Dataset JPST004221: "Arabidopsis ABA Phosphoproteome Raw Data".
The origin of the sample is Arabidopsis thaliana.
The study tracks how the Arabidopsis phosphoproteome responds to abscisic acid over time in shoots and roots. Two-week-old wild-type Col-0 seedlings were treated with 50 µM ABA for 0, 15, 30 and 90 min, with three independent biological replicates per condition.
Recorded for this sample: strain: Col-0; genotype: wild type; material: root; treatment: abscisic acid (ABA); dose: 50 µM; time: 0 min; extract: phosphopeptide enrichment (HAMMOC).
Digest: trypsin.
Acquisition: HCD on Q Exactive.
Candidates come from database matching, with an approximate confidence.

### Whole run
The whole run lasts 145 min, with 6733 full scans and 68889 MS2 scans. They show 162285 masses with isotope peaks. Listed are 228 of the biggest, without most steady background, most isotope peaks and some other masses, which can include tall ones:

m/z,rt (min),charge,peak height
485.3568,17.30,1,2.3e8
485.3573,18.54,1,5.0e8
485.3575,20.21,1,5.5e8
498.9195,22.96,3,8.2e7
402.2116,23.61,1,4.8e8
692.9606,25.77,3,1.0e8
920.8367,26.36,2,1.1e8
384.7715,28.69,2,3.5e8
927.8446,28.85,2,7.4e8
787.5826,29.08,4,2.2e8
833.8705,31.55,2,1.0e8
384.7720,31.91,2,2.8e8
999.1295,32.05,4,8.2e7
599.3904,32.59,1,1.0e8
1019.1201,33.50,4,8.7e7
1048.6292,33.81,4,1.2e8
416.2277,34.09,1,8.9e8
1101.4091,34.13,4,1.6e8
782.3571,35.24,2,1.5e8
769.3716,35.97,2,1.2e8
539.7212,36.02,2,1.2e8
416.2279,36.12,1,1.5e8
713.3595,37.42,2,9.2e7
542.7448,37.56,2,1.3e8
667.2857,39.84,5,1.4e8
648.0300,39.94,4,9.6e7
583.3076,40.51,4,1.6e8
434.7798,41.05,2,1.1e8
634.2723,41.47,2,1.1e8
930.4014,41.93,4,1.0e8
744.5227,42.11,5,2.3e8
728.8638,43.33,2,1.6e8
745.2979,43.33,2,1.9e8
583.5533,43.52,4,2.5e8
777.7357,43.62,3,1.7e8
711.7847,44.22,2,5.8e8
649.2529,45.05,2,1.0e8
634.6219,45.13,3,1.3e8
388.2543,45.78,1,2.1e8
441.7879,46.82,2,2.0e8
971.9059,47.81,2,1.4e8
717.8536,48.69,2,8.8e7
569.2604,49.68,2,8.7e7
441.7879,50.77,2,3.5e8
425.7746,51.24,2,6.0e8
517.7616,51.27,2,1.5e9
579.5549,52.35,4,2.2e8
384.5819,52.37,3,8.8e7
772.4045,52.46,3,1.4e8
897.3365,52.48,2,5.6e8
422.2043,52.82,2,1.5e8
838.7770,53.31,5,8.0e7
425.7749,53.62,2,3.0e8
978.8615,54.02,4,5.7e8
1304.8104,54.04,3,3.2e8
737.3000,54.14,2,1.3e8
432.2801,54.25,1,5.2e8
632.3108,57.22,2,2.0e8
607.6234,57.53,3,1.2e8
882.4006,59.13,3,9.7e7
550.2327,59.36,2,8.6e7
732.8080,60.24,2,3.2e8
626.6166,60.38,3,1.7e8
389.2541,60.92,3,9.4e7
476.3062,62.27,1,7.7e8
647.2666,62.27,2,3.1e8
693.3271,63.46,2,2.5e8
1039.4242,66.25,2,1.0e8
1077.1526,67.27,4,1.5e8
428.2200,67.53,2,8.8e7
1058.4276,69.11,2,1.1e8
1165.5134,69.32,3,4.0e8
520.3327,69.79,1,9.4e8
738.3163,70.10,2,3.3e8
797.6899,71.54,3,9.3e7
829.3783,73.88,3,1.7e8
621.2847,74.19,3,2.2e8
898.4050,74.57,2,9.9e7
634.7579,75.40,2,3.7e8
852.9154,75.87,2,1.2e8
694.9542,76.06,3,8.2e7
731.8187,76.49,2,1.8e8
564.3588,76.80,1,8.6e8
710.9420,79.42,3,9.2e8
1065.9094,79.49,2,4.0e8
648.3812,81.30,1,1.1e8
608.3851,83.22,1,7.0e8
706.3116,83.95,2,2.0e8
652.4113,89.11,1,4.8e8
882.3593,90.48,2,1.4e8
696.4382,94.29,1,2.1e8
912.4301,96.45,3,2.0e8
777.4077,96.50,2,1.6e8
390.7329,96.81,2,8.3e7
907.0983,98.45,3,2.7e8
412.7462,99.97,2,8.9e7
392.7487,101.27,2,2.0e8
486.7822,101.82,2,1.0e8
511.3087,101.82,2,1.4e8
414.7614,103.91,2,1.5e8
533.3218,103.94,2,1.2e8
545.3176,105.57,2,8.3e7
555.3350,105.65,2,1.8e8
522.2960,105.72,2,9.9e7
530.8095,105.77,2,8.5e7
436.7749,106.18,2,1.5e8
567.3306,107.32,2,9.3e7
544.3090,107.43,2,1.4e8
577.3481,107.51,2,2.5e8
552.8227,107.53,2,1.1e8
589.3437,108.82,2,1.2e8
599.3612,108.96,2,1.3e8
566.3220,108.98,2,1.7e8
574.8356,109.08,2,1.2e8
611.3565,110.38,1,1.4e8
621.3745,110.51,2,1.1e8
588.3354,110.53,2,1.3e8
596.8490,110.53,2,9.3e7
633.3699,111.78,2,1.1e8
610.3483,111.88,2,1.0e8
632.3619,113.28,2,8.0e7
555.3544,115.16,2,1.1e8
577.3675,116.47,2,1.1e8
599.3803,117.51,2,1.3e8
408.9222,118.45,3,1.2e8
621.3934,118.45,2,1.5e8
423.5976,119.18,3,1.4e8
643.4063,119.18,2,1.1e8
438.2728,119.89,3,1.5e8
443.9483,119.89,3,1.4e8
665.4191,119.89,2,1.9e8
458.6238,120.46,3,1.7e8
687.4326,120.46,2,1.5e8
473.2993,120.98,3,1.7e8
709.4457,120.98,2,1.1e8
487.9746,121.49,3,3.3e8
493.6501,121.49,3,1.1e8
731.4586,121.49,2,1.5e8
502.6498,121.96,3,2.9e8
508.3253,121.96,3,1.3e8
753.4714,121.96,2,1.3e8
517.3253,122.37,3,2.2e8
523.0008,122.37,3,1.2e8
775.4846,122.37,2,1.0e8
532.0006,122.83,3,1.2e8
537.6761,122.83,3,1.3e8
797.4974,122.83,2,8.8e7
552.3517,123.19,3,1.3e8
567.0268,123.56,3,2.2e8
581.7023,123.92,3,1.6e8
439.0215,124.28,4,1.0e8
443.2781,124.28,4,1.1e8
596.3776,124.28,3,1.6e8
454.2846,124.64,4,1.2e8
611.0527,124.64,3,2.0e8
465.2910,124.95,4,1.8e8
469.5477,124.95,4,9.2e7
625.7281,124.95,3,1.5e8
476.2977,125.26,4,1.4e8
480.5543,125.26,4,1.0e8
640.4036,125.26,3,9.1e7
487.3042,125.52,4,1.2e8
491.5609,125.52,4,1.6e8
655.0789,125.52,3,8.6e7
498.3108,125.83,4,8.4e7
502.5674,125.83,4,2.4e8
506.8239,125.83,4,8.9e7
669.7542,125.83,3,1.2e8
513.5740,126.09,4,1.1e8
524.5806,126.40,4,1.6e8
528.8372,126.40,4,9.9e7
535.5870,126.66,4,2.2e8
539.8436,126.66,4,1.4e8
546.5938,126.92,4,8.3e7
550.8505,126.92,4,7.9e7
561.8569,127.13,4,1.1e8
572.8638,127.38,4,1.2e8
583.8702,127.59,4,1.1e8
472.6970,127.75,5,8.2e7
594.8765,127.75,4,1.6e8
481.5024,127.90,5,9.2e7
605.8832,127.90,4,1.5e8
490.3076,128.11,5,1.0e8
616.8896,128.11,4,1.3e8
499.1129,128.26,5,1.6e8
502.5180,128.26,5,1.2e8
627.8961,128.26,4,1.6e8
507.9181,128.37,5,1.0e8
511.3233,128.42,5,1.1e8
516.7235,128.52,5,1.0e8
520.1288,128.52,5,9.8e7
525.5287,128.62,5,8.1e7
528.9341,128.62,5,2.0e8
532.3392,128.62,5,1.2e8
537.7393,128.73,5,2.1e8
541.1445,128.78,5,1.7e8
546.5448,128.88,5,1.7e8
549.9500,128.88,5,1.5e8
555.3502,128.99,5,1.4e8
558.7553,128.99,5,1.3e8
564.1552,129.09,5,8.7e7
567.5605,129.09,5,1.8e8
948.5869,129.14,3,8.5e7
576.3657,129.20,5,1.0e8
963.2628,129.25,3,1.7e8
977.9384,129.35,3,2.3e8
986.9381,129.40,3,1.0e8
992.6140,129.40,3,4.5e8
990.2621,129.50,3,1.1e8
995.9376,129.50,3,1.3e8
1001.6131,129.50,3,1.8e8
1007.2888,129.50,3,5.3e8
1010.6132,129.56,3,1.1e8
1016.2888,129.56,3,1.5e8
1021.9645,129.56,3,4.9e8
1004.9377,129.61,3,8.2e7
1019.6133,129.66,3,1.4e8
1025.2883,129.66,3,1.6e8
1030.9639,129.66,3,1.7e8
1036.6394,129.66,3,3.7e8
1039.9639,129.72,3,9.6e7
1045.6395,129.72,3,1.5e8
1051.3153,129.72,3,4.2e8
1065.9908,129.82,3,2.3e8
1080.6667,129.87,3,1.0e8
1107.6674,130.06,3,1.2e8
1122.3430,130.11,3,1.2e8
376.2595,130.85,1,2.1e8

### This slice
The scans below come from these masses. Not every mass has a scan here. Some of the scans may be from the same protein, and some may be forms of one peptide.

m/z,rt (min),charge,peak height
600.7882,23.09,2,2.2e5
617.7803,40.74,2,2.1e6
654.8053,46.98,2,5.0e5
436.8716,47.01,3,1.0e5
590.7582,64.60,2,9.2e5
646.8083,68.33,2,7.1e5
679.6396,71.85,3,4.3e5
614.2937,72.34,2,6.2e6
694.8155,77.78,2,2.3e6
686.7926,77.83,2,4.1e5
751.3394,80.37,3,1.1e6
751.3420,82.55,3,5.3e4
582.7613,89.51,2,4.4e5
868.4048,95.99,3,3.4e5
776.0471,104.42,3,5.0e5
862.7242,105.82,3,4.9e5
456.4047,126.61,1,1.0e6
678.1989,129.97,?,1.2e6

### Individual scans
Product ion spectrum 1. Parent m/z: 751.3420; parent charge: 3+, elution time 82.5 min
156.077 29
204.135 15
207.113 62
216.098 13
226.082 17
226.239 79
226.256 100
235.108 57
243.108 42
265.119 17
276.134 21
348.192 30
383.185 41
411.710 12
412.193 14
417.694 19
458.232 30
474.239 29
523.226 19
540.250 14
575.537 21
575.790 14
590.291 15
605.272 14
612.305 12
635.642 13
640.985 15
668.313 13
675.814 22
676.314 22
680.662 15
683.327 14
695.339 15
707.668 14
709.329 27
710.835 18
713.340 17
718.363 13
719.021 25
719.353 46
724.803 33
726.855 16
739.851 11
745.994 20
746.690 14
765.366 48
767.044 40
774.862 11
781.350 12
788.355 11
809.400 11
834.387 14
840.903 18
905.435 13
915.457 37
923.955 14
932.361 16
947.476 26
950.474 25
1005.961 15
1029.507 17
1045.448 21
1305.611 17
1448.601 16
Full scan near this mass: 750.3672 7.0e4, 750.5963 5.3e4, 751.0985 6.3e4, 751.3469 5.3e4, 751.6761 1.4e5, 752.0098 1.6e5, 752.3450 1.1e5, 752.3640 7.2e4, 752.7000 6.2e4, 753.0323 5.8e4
Peptide: NQSTFLLPSAYDSDKVS(ph)DGK [50%]; alternatively NQSTFLLPSAYDS(ph)DKVSDGK [25%]; alternatively NQSTFLLPS(ph)AYDSDKVSDGK [5%]; alternatively NQSTFLLPSAY(ph)DSDKVSDGK [5%]
The fragments leave the site open.
Source protein: Protein MRG1 (MRG1, Q94C32)
Labelled peaks for the leading candidate: 243.108 is b2 | 724.803 is y13^2 | 676.314 is y13-H3PO4^2+i | 675.814 is y13-H3PO4^2 | 226.082 is b2-NH3 | 1448.601 is y13 | 204.135 is y2 | 834.387 is b15^2 | 781.350 is y14^2

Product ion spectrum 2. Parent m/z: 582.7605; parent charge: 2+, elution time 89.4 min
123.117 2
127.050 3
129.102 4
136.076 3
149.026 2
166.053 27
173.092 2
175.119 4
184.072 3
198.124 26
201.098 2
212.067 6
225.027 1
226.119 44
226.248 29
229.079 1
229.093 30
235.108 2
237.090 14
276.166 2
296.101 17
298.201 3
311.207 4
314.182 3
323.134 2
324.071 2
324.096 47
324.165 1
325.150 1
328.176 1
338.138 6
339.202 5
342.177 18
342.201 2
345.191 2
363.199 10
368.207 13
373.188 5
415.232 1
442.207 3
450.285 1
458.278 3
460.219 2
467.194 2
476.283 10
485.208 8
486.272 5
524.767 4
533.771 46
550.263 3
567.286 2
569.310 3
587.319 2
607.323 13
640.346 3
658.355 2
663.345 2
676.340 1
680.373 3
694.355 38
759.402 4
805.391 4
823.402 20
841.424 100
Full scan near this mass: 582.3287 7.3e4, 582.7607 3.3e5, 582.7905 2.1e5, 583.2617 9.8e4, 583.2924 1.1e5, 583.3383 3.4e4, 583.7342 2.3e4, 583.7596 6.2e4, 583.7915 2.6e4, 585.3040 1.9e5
Peptide: S(ph)GVFSMISTR [99%]
Source protein: MACPF domain-containing protein NSL1 (NSL1, Q9SGN6)
Labelled peaks: 841.424 is y7 | 324.096 is b3 | 533.771 is precursor-H3PO4^2 | 226.119 is b3-H3PO4 | 694.355 is y6 | 296.101 is a3 | 607.323 is y5 | 363.199 is y3 | 476.283 is y4 | 373.188 is b4-H3PO4 | 175.119 is y1 | 127.050 is b2-H3PO4 | 235.108 is int(FS) | 276.166 is y2 | 460.219 is b5-H3PO4 | 345.191 is y3-H2O | 225.027 is b2 | 676.340 is y6-H2O

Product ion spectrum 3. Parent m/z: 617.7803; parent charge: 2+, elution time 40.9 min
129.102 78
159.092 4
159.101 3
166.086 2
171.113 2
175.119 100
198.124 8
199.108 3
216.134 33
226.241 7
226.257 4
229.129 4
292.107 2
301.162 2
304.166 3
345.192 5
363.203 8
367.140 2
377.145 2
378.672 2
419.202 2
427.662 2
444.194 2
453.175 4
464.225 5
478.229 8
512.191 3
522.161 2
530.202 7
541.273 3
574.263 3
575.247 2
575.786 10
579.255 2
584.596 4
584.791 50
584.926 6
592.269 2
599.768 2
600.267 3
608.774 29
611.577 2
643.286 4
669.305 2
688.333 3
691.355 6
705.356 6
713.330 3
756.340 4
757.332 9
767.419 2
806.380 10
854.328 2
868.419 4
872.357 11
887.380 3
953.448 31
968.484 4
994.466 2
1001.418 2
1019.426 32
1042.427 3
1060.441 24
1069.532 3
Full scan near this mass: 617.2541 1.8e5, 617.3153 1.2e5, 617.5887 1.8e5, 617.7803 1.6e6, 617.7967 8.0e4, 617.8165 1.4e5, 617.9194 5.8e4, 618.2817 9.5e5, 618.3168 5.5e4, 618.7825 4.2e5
Peptide: unidentified

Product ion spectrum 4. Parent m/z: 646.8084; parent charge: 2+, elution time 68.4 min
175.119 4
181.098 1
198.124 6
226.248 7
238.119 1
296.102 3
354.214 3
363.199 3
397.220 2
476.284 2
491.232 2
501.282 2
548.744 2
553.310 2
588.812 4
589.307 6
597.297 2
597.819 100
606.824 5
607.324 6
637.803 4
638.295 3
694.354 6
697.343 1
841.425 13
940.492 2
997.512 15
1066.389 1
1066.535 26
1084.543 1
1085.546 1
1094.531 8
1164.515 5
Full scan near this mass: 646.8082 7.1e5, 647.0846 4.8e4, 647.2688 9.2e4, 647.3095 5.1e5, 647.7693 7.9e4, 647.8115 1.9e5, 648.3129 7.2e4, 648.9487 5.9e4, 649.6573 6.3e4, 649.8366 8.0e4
Relative to scan 2, the neutral mass is about 128.10 Da heavier. The peaks in common include scan 2's y1, y3, y4, y5, y6 and y7.
Peptide: KS(ph)GVFSMISTR [99%]
Source protein: MACPF domain-containing protein NSL1 (NSL1, Q9SGN6)
Labelled peaks: 597.819 is precursor-H3PO4^2 | 1066.535 is y10-H3PO4 | 997.512 is y9 | 841.425 is y7 | 694.354 is y6 | 589.307 is y5-H2O | 198.124 is b2-H3PO4 | 607.324 is y5 | 1164.515 is y10 | 175.119 is y1 | 637.803 is precursor-H2O^2 | 363.199 is y3 | 354.214 is b4-H3PO4 | 638.295 is precursor-NH3^2 | 296.102 is b2 | 940.492 is y8 | 476.284 is y4 | 501.282 is b5-H3PO4

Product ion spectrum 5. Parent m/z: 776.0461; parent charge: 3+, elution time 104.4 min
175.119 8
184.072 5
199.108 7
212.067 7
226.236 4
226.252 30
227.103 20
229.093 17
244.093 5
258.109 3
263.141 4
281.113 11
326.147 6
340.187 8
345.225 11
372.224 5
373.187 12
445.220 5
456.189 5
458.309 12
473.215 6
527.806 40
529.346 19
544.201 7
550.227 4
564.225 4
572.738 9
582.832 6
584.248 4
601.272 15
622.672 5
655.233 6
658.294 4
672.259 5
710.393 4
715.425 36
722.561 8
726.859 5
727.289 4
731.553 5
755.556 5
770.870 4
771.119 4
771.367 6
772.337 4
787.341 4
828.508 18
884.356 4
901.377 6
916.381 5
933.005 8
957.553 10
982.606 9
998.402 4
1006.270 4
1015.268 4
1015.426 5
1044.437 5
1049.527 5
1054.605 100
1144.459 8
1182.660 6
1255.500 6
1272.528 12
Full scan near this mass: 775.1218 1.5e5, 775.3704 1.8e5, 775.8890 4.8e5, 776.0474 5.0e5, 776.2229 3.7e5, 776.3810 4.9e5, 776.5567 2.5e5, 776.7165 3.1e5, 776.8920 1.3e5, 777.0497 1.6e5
Peptide: NNPFQGNENEQPEIWALGLR [99%]
Source protein: HIPL2 protein (HIPL2, Q94F08)
Labelled peaks: 1054.605 is y9 | 527.806 is y9^2 | 715.425 is y6 | 227.103 is int(PE) | 529.346 is y5 | 828.508 is y7 | 229.093 is b2 | 601.272 is b5 | 373.187 is int(PFQ) | 1272.528 is b11 | 458.309 is y4 | 345.225 is y3 | 957.553 is y8 | 340.187 is int(PEI) | 175.119 is y1 | 1144.459 is b10 | 212.067 is b2-NH3 | 199.108 is int(PE-CO) | 1182.660 is y10 | 901.377 is b8 | 1255.500 is b11-NH3 | 326.147 is b3 | 473.215 is b4 | 582.832 is y10-H2O^2 | 445.220 is a4 | 244.093 is int(NE) | 1015.426 is b9 | 456.189 is b4-NH3 | 1049.527 is y18^2 | 584.248 is b5-NH3 | 772.337 is b7 | 998.402 is b9-NH3 | 658.294 is b6 | 884.356 is b8-NH3 | 258.109 is int(EQ)

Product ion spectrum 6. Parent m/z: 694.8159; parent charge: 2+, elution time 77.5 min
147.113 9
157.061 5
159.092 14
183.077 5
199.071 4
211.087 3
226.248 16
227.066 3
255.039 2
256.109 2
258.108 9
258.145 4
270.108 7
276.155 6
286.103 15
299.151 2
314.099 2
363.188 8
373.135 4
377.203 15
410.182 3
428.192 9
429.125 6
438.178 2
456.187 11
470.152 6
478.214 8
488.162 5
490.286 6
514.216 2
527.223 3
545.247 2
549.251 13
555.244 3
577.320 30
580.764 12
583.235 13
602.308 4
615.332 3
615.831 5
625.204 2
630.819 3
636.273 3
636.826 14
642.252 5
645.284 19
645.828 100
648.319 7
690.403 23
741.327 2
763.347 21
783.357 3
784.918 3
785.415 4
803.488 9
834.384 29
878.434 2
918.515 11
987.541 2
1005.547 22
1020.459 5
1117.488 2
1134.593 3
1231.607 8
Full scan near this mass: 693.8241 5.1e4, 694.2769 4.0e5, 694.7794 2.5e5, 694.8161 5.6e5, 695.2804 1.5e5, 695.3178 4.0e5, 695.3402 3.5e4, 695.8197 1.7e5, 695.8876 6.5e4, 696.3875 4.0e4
Peptide: SS(ph)ESDLLSITEK [80%]; alternatively S(ph)SESDLLSITEK [20%]
The fragments leave the site open.
Source protein: Probable xyloglucan glycosyltransferase 5 (CSLC5, Q9SB75)
Labelled peaks for the leading candidate: 645.828 is precursor-H3PO4^2 | 577.320 is y5 | 690.403 is y6 | 1005.547 is y9 | 377.203 is y3 | 286.103 is b3-H3PO4 | 918.515 is y8 | 147.113 is y1 | 803.488 is y7 | 276.155 is y2 | 490.286 is y4 | 488.162 is b5-H3PO4 | 157.061 is b2-H3PO4 | 373.135 is b4-H3PO4 | 258.145 is y2-H2O | 602.308 is y11-H3PO4^2 | 1134.593 is y10 | 255.039 is b2 | 987.541 is y9-H2O

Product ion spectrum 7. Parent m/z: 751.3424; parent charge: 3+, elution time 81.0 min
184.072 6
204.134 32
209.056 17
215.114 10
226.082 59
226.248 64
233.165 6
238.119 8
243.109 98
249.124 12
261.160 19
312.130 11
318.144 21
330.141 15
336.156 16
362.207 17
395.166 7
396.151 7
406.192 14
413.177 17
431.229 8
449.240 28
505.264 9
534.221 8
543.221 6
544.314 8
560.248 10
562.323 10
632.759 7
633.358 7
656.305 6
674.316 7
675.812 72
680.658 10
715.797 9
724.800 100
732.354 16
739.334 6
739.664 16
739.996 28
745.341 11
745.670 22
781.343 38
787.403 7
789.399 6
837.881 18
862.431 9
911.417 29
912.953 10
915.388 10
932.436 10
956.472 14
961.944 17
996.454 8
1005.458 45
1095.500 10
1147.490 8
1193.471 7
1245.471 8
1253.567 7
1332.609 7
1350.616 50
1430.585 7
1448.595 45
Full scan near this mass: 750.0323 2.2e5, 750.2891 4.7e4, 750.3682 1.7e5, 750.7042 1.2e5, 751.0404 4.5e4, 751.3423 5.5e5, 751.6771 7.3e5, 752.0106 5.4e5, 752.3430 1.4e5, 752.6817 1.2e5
Peptide: NQSTFLLPSAYDS(ph)DKVSDGK [99%]
Source protein: Protein MRG1 (MRG1, Q94C32)
Labelled peaks: 724.800 is y13^2 | 243.109 is b2 | 675.812 is y13-H3PO4^2 | 226.082 is b2-NH3 | 1350.616 is y13-H3PO4 | 1448.595 is y13 | 1005.458 is y18^2 | 781.343 is y14^2 | 204.134 is y2 | 911.417 is y16^2 | 449.240 is int(STFL) | 745.670 is precursor-NH3^3 | 318.144 is int(STF-H2O) | 261.160 is int(FL) | 837.881 is y15^2 | 413.177 is b4-H2O | 362.207 is int(TFL) | 961.944 is y17^2 | 732.354 is y14-H3PO4^2 | 336.156 is int(STF) | 330.141 is b3 | 406.192 is y4 | 956.472 is y18-H3PO4^2 | 249.124 is int(TF) | 312.130 is b3-H2O | 745.341 is precursor-H2O^3 | 932.436 is y9-H3PO4 | 1095.500 is y10-H3PO4 | 912.953 is y17-H3PO4^2 | 560.248 is b5-H2O | 915.388 is y8 | 215.114 is a2 | 505.264 is y5 | 862.431 is y16-H3PO4^2 | 715.797 is y13-H2O^2 | 996.454 is y18-H2O^2 | 534.221 is int(PSAYD) | 1430.585 is y13-H2O | 633.358 is y6 | 1193.471 is y10 | 1253.567 is y12-H3PO4 | 632.759 is y11^2 | 787.403 is b7-NH3 | 674.316 is b6-NH3 | 233.165 is int(FL-CO)

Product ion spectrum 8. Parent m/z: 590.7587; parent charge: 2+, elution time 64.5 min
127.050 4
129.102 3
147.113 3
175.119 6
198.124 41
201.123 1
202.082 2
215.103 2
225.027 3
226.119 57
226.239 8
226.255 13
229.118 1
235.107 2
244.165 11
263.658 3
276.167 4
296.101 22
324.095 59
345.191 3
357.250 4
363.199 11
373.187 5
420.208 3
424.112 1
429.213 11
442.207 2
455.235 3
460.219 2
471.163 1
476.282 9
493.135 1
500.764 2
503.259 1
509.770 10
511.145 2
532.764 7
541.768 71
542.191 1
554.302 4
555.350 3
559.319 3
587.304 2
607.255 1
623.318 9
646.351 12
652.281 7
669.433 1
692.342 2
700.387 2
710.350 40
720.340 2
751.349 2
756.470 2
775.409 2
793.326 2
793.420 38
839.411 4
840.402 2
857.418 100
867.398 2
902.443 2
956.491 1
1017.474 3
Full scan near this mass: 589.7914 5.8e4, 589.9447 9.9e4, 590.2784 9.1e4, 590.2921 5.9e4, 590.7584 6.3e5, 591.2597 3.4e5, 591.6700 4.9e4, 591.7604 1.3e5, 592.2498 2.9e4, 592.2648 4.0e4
Relative to scan 2, the neutral mass is about 16.00 Da heavier. Shared peaks include scan 2's b2, b3, y1, y2, y3 and y4. Moved by the same mass: scan 2's y5 to 623.318, y6 to 710.350, y7 to 857.418.
Peptide: S(ph)GVFSM(ox)ISTR [99%]
Source protein: MACPF domain-containing protein NSL1 (NSL1, Q9SGN6)
Labelled peaks: 857.418 is y7 | 541.768 is precursor-H3PO4^2 | 324.095 is b3 | 226.119 is b3-H3PO4 | 710.350 is y6 | 793.420 is y7-CH4SO | 296.101 is a3 | 646.351 is y6-CH4SO | 363.199 is y3 | 429.213 is y7^2 | 623.318 is y5 | 476.282 is y4 | 175.119 is y1 | 373.187 is b4-H3PO4 | 127.050 is b2-H3PO4 | 839.411 is y7-H2O | 276.167 is y2 | 559.319 is y5-CH4SO | 420.208 is y7-H2O^2 | 345.191 is y3-H2O | 225.027 is b2 | 720.340 is b7-H3PO4 | 692.342 is y6-H2O | 235.107 is int(FS) | 460.219 is b5-H3PO4 | 471.163 is b4 | 201.123 is int(IS) | 607.255 is b6-H3PO4 | 956.491 is y8

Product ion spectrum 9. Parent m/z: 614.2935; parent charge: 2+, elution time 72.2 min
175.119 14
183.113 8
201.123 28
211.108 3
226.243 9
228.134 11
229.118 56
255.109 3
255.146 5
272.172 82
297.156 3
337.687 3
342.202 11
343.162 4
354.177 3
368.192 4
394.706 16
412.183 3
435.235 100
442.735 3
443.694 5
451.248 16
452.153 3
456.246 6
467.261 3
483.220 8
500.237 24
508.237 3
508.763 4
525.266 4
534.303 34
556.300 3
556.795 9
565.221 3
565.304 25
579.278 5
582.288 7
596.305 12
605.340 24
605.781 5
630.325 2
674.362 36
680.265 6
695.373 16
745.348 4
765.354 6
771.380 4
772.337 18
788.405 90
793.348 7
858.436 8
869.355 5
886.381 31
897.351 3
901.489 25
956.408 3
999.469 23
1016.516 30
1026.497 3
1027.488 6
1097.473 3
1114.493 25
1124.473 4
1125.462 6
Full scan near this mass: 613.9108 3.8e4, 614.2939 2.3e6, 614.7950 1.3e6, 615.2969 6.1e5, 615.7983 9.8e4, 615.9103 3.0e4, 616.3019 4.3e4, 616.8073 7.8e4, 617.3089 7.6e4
Peptide: IDINS(ph)AVYPR [99%]
Source protein: MACPF domain-containing protein NSL1 (NSL1, Q9SGN6)
Labelled peaks: 435.235 is y3 | 788.405 is y7-H3PO4 | 272.172 is y2 | 229.118 is b2 | 674.362 is y6-H3PO4 | 534.303 is y4 | 886.381 is y7 | 1016.516 is y9-H3PO4 | 201.123 is a2 | 901.489 is y8-H3PO4 | 1114.493 is y9 | 565.304 is precursor-H3PO4^2 | 500.237 is y8^2 | 605.340 is y5 | 999.469 is y8 | 772.337 is y6 | 394.706 is y7-H3PO4^2 | 695.373 is b7-H3PO4 | 451.248 is y8-H3PO4^2 | 175.119 is y1 | 596.305 is b6-H3PO4 | 342.202 is b3 | 228.134 is int(IN) | 858.436 is b8-H3PO4 | 793.348 is b7 | 456.246 is b4 | 765.354 is a7 | 605.781 is precursor-NH3^2 | 443.694 is y7^2 | 869.355 is y7-NH3 | 255.146 is y2-NH3 | 525.266 is b5-H3PO4 | 508.763 is y9-H3PO4^2 | 343.162 is int(DIN) | 1097.473 is y9-NH3 | 452.153 is int(NS(ph)AV) | 956.408 is b8 | 211.108 is b2-H2O | 337.687 is y6-H3PO4^2

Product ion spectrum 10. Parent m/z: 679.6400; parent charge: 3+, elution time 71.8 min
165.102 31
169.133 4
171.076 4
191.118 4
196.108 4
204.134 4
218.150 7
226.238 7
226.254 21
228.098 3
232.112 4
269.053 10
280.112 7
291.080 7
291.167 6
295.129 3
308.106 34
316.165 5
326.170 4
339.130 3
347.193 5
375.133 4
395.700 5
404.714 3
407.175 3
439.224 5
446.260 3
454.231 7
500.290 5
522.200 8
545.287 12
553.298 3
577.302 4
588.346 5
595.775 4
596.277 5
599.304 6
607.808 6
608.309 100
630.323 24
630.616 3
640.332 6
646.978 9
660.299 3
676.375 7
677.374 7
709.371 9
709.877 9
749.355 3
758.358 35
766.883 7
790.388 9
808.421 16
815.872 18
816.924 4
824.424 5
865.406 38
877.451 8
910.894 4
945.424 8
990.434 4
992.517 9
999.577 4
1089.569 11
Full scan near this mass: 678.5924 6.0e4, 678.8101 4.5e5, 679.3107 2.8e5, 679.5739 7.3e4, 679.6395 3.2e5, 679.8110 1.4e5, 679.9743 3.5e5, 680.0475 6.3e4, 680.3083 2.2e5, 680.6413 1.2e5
Peptide: FC(cam)VDPVESKS(ph)PASVYSGK [95%]
Source protein: MACPF domain-containing protein NSL1 (NSL1, Q9SGN6)
Labelled peaks: 865.406 is y16^2 | 758.358 is y14^2 | 308.106 is b2 | 815.872 is y15^2 | 808.421 is y8 | 709.877 is y14-H3PO4^2+i | 709.371 is y14-H3PO4^2 | 646.978 is precursor-H3PO4^3 | 945.424 is y17^2 | 522.200 is b4 | 454.231 is y4 | 280.112 is a2 | 766.883 is y15-H3PO4^2 | 291.167 is y3 | 640.332 is y6 | 439.224 is y9-H3PO4^2 | 596.277 is y11^2+i | 204.134 is y2 | 375.133 is int(C(cam)VD) | 326.170 is int(PVE) | 595.775 is y11^2 | 404.714 is y8^2 | 553.298 is y5 | 630.616 is y17^3 | 749.355 is y14-H2O^2 | 407.175 is b3 | 660.299 is y12^2

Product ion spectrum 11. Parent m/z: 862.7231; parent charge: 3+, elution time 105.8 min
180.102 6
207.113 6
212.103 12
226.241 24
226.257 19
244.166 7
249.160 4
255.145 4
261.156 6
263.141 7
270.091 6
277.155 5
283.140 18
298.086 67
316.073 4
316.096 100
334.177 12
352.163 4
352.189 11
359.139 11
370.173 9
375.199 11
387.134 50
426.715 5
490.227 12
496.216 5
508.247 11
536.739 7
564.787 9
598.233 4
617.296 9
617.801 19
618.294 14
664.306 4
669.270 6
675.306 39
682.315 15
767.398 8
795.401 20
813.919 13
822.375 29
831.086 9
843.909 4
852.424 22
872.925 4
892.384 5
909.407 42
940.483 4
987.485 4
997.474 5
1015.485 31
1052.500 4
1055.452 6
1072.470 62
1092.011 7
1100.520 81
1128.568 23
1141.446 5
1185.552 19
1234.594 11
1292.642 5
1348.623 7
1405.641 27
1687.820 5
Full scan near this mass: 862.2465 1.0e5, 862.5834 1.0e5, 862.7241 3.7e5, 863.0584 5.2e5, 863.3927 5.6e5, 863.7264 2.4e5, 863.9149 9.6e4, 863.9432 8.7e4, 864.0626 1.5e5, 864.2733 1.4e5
Peptide: C(pyrocam)TAAPGGASSGPALGYIYSFGQDNNK [70%]
Source protein: HIPL2 protein (HIPL2, Q94F08), if the peptide is right
Labelled peaks: 316.096 is b3 | 1100.520 is y22^2 | 298.086 is b3-H2O | 1072.470 is y9 | 387.134 is b4 | 909.407 is y8 | 675.306 is y6 | 822.375 is y7 | 1405.641 is y12 | 1185.552 is y10 | 283.140 is int(APGG) | 212.103 is int(PGG) | 334.177 is int(LGY) | 490.227 is y4 | 375.199 is y3 | 359.139 is a4 | 370.173 is int(PGGAS) | 536.739 is y9^2 | 1092.011 is y22-NH3^2 | 1348.623 is y11 | 669.270 is b8 | 1055.452 is y9-NH3 | 261.156 is y2 | 892.384 is y8-NH3 | 277.155 is int(YI) | 249.160 is int(YI-CO) | 598.233 is b7 | 843.909 is y15^2

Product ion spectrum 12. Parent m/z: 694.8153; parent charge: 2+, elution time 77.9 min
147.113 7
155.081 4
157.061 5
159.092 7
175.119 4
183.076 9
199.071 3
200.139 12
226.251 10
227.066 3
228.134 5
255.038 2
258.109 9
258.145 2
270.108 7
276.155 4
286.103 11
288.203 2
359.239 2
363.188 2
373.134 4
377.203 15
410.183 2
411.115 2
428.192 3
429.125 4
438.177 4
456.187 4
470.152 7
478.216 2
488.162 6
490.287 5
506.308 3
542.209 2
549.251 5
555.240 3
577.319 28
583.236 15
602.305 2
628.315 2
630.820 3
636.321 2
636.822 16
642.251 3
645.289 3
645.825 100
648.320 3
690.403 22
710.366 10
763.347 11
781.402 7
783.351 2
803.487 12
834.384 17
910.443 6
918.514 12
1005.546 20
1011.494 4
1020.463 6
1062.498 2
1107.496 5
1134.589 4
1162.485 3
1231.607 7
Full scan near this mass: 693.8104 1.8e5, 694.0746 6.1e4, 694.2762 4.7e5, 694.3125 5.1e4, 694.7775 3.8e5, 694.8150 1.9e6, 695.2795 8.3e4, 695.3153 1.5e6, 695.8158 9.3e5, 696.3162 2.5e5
Peptide: SS(ph)ESDLLSITEK [70%]; alternatively S(ph)SESDLLSITEK [30%]
The fragments leave the site open.
Source protein: Probable xyloglucan glycosyltransferase 5 (CSLC5, Q9SB75)
Labelled peaks for the leading candidate: 645.825 is precursor-H3PO4^2 | 577.319 is y5 | 690.403 is y6 | 1005.546 is y9 | 377.203 is y3 | 803.487 is y7 | 918.514 is y8 | 286.103 is b3-H3PO4 | 147.113 is y1 | 488.162 is b5-H3PO4 | 490.287 is y4 | 157.061 is b2-H3PO4 | 373.134 is b4-H3PO4 | 276.155 is y2 | 1134.589 is y10 | 258.145 is y2-H2O | 602.305 is y11-H3PO4^2 | 255.038 is b2

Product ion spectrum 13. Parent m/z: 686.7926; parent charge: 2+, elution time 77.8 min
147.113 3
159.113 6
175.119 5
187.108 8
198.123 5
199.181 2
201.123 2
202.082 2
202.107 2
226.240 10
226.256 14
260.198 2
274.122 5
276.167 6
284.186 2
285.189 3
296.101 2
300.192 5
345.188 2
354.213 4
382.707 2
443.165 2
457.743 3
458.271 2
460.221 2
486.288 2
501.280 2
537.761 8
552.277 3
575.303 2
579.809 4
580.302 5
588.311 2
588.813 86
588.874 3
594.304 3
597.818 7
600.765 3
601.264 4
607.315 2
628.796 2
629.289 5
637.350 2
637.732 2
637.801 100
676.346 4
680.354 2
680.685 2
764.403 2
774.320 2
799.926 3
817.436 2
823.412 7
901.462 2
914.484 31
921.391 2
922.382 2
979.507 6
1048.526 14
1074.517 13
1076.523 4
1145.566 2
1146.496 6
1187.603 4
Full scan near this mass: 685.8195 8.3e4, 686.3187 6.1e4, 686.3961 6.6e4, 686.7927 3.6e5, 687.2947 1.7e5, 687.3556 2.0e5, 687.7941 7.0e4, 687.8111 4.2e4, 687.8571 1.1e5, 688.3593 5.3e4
Against scan 4, the neutral mass is about 79.97 Da heavier. Shared peaks include that scan's b2 and y1. Moved by the same mass: that scan's y3 to 443.165, y6 to 774.320, y7 to 921.391.
Peptide: KS(ph)GVFSMIS(ph)TR [98%]
Source protein: MACPF domain-containing protein NSL1 (NSL1, Q9SGN6)
Labelled peaks: 637.801 is precursor-H3PO4^2 | 823.412 is y7-H3PO4 | 979.507 is y9-H3PO4 | 1146.496 is y10-H3PO4 | 276.167 is y2 | 198.123 is b2-H3PO4 | 175.119 is y1 | 676.346 is y6-H3PO4 | 354.213 is b4-H3PO4 | 501.280 is b5-H3PO4 | 443.165 is y3 | 774.320 is y6 | 921.391 is y7 | 458.271 is y4-H3PO4 | 588.311 is b6-H3PO4 | 296.101 is b2 | 345.188 is y3-H3PO4

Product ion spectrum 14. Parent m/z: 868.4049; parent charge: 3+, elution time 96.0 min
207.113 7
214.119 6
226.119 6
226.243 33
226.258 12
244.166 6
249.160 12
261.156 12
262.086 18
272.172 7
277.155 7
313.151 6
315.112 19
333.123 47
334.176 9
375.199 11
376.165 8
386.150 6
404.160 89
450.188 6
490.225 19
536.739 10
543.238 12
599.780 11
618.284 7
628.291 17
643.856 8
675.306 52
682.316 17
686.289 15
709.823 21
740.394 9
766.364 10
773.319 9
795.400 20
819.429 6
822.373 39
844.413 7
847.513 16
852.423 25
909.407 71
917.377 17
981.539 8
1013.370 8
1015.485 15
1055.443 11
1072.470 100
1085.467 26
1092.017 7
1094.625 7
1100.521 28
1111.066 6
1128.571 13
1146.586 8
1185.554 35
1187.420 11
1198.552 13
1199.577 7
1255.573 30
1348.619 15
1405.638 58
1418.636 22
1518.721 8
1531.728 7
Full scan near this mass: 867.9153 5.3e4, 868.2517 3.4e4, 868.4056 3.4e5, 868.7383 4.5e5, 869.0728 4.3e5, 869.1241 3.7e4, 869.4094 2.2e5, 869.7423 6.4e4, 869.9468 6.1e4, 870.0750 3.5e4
Peptide: C(cam)TAAPGGASSGPALGYIYSFGQDNNK [90%]
Source protein: HIPL2 protein (HIPL2, Q94F08)
Labelled peaks: 1072.470 is y9 | 404.160 is b4 | 909.407 is y8 | 1405.638 is y12 | 675.306 is y6 | 333.123 is b3 | 822.373 is y7 | 1185.554 is y10 | 1255.573 is b15 | 1100.521 is y22^2 | 1085.467 is b13 | 1418.636 is b16 | 490.225 is y4 | 315.112 is b3-H2O | 262.086 is b2 | 917.377 is b11 | 1348.619 is y11 | 686.289 is b8 | 1198.552 is b14 | 249.160 is int(YI-CO) | 261.156 is y2 | 1055.443 is y9-NH3 | 375.199 is y3 | 536.739 is y9^2 | 334.176 is int(LGY) | 773.319 is b9 | 376.165 is a4 | 1518.721 is y13 | 277.155 is int(YI) | 1531.728 is b17 | 618.284 is y5 | 313.151 is int(SGPA) | 226.119 is int(APG) | 386.150 is b4-H2O

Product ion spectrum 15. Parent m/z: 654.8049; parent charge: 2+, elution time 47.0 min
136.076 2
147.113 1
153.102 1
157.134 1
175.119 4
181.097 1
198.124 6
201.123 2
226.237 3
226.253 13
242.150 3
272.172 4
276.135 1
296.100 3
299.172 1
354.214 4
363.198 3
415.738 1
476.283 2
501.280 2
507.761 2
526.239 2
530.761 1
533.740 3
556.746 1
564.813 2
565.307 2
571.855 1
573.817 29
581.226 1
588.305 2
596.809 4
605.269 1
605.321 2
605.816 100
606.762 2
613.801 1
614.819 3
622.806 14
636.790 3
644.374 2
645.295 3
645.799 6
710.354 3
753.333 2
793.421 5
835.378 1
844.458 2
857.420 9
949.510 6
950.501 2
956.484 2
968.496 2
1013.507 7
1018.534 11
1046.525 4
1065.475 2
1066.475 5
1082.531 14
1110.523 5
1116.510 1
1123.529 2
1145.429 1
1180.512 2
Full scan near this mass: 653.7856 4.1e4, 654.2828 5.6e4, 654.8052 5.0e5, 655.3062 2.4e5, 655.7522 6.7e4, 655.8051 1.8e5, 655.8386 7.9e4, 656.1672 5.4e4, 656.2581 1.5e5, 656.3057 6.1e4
Compared with scan 4, the neutral mass is about 15.99 Da heavier. The peaks in common include scan 4's b2, y1, y3 and y4. Shifted by that mass: that scan's y6 to 710.354, y7 to 857.420, y8 to 956.484, y9 to 1013.507, y10 to 1180.512.
Peptide: KS(ph)GVFSM(ox)ISTR [99%]
Source protein: MACPF domain-containing protein NSL1 (NSL1, Q9SGN6)
Labelled peaks: 605.816 is precursor-H3PO4^2 | 622.806 is precursor-CH4SO^2 | 1082.531 is y10-H3PO4 | 857.420 is y7 | 1013.507 is y9 | 198.124 is b2-H3PO4 | 645.799 is precursor-H2O^2 | 949.510 is y9-CH4SO | 793.421 is y7-CH4SO | 175.119 is y1 | 354.214 is b4-H3PO4 | 710.354 is y6 | 363.198 is y3 | 296.100 is b2 | 1180.512 is y10 | 201.123 is int(IS) | 501.280 is b5-H3PO4 | 476.283 is y4 | 956.484 is y8 | 1116.510 is y10-CH4SO

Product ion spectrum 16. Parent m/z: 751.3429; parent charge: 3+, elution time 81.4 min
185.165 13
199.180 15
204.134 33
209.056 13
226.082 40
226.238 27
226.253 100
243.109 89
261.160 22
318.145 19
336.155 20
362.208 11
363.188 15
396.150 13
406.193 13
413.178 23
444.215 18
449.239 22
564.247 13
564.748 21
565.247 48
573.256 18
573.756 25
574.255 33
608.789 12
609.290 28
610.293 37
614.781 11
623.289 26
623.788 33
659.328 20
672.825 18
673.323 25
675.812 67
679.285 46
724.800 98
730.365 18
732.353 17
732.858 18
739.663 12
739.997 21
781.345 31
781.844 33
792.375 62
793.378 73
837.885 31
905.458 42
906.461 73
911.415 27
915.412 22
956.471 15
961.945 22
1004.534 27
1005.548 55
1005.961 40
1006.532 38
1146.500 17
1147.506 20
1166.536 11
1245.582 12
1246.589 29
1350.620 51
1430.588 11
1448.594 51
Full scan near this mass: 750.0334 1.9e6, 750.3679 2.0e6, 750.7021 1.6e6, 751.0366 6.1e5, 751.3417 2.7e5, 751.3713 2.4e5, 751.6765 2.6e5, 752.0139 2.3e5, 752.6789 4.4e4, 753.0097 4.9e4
The same precursor as scan 7 and at about the same time. The peaks in common include scan 7's y2, y4, y13, y13^2, y14^2, y15^2, y16^2 and y17^2.
Peptide: NQSTFLLPSAYDS(ph)DKVSDGK [70%]; alternatively NQSTFLLPSAYDSDKVS(ph)DGK [15%]
The fragments leave the site open.
Source protein: Protein MRG1 (MRG1, Q94C32)
Labelled peaks for the leading candidate: 724.800 is y13^2 | 243.109 is b2 | 675.812 is y13-H3PO4^2 | 1448.594 is y13 | 1350.620 is y13-H3PO4 | 226.082 is b2-NH3 | 781.844 is y14^2+i | 204.134 is y2 | 781.345 is y14^2 | 837.885 is y15^2 | 911.415 is y16^2 | 413.178 is b4-H2O | 449.239 is int(STFL) | 961.945 is y17^2 | 915.412 is b16-NH3^2 | 336.155 is int(STF) | 318.145 is int(STF-H2O) | 732.858 is y14-H3PO4^2+i | 732.353 is y14-H3PO4^2 | 956.471 is y18-H3PO4^2 | 406.193 is y4 | 362.208 is int(TFL) | 1166.536 is y11-H3PO4 | 1430.588 is y13-H2O

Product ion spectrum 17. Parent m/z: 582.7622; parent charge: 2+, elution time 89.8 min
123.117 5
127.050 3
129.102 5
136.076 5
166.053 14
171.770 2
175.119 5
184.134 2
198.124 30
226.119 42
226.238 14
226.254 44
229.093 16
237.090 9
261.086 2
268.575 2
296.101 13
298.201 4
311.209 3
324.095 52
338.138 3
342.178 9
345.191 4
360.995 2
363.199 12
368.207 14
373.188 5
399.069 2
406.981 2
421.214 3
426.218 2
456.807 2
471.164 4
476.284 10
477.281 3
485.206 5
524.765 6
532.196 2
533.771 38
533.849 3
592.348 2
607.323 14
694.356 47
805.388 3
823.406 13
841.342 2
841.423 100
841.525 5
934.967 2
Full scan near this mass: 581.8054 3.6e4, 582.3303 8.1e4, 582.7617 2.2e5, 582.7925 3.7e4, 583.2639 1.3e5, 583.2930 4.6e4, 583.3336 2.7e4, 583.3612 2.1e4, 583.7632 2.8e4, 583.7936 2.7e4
The same precursor as scan 2 and at about the same time. Recurring here: that scan's b3, y1, y3, y4, y5, y6 and y7.
Peptide: S(ph)GVFSMISTR [99%]
Source protein: MACPF domain-containing protein NSL1 (NSL1, Q9SGN6)
Labelled peaks: 841.423 is y7 | 324.095 is b3 | 694.356 is y6 | 226.119 is b3-H3PO4 | 533.771 is precursor-H3PO4^2 | 607.323 is y5 | 296.101 is a3 | 823.406 is y7-H2O | 363.199 is y3 | 476.284 is y4 | 175.119 is y1 | 373.188 is b4-H3PO4 | 471.164 is b4 | 345.191 is y3-H2O | 127.050 is b2-H3PO4 | 421.214 is y7^2

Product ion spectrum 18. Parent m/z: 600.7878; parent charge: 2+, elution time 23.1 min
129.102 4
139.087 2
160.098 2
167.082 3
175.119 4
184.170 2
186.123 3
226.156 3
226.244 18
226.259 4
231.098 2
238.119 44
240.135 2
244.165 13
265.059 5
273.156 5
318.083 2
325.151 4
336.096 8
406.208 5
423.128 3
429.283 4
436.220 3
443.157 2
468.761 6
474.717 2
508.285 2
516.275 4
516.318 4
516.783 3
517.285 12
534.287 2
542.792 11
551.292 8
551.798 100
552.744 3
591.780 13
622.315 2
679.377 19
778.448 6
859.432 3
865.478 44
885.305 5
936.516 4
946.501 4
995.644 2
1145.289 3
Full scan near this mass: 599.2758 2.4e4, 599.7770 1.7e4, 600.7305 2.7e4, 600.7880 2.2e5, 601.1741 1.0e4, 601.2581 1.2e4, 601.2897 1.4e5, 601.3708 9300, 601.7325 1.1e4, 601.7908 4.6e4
Peptide: S(ph)PASVYSGKPK [99%]
Source protein: MACPF domain-containing protein NSL1 (NSL1, Q9SGN6)
Labelled peaks: 551.798 is precursor-H3PO4^2 | 238.119 is b3-H3PO4 | 865.478 is y8 | 679.377 is y6 | 591.780 is precursor-H2O^2 | 244.165 is y2 | 517.285 is y10^2 | 336.096 is b3 | 778.448 is y7 | 468.761 is y9^2 | 265.059 is b2 | 273.156 is int(SGK) | 936.516 is y9 | 129.102 is y1-H2O | 325.151 is b4-H3PO4 | 516.318 is y5 | 429.283 is y4 | 859.432 is b9-H3PO4 | 186.123 is int(GK) | 423.128 is b4 | 167.082 is b2-H3PO4 | 436.220 is int(YSGK) | 226.156 is y2-H2O | 318.083 is b3-H2O | 508.285 is y10-H2O^2

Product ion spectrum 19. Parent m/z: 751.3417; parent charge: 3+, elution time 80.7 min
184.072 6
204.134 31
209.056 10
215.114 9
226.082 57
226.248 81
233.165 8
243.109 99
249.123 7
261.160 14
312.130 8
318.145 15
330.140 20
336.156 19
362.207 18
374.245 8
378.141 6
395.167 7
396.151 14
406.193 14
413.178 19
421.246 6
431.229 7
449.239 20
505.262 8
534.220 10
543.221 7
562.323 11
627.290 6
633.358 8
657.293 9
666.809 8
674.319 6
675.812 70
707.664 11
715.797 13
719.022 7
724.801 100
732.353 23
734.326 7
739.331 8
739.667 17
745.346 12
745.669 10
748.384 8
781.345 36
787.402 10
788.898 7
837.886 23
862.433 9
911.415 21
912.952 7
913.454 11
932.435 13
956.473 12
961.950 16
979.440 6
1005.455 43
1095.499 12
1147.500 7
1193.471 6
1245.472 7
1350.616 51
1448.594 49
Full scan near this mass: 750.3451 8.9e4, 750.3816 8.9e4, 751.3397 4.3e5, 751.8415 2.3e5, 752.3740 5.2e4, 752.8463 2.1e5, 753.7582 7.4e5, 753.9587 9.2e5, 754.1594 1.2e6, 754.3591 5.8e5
Same precursor as scan 7 and at about the same time. The peaks in common include that scan's y10, y13, y13^2, y14^2, y15^2, y16^2, y17^2 and y18^2.
Peptide: NQSTFLLPSAYDS(ph)DKVSDGK [99%]
Source protein: Protein MRG1 (MRG1, Q94C32)
Labelled peaks: 724.801 is y13^2 | 243.109 is b2 | 675.812 is y13-H3PO4^2 | 226.082 is b2-NH3 | 1350.616 is y13-H3PO4 | 1448.594 is y13 | 1005.455 is y18^2 | 781.345 is y14^2 | 204.134 is y2 | 732.353 is y14-H3PO4^2 | 837.886 is y15^2 | 911.415 is y16^2 | 449.239 is int(STFL) | 330.140 is b3 | 336.156 is int(STF) | 413.178 is b4-H2O | 362.207 is int(TFL) | 961.950 is y17^2 | 318.145 is int(STF-H2O) | 406.193 is y4 | 261.160 is int(FL) | 715.797 is y13-H2O^2 | 932.435 is y9-H3PO4 | 956.473 is y18-H3PO4^2 | 745.346 is precursor-H2O^3 | 1095.499 is y10-H3PO4 | 913.454 is y17-H3PO4^2+i | 534.220 is int(PSAYD) | 787.402 is b7-NH3 | 745.669 is precursor-NH3^3 | 215.114 is a2 | 862.433 is y16-H3PO4^2 | 748.384 is y7 | 505.262 is y5 | 374.245 is int(FLL) | 633.358 is y6 | 233.165 is int(FL-CO) | 312.130 is b3-H2O | 249.123 is int(TF) | 912.952 is y17-H3PO4^2 | 788.898 is y15-H3PO4^2 | 1193.471 is y10 | 674.319 is b6-NH3 | 627.290 is y12-H3PO4^2

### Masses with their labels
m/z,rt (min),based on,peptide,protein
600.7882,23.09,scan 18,S(ph)PASVYSGKPK,NSL1
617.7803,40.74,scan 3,unlabelled,-
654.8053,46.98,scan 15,KS(ph)GVFSM(ox)ISTR,NSL1
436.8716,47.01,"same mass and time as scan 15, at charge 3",KS(ph)GVFSM(ox)ISTR,NSL1
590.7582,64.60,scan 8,S(ph)GVFSM(ox)ISTR,NSL1
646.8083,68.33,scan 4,KS(ph)GVFSMISTR,NSL1
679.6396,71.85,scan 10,FC(cam)VDPVESKS(ph)PASVYSGK,NSL1
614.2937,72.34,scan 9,IDINS(ph)AVYPR,NSL1
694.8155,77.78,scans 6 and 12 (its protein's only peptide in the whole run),SS(ph)ESDLLSITEK (site uncertain),CSLC5 (rests on one peptide)
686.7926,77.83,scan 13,KS(ph)GVFSMIS(ph)TR,NSL1
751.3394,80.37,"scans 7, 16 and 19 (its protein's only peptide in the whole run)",NQSTFLLPSAYDS(ph)DKVSDGK,MRG1 (rests on one peptide)
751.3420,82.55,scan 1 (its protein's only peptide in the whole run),NQSTFLLPSAYDSDKVS(ph)DGK (site uncertain),MRG1 (rests on one peptide)
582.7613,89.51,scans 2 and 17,S(ph)GVFSMISTR,NSL1
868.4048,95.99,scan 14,C(cam)TAAPGGASSGPALGYIYSFGQDNNK,HIPL2
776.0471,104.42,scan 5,NNPFQGNENEQPEIWALGLR,HIPL2
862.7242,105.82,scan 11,C(pyrocam)TAAPGGASSGPALGYIYSFGQDNNK (uncertain),"HIPL2, if the peptide is right"
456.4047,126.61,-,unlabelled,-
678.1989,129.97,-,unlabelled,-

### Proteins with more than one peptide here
- Scans 2, 4, 8, 9, 10, 13, 15, 17 and 18: 5 peptides of MACPF domain-containing protein NSL1 (NSL1, Q9SGN6). These scans cover residues 219-238, 513-523 and 541-550 of its 612 residues.
- Scans 5 and 14: 2 peptides of HIPL2 protein (HIPL2, Q94F08). These scans cover residues 437-456 and 599-624 of its 696 residues. Scan 11 may belong here too.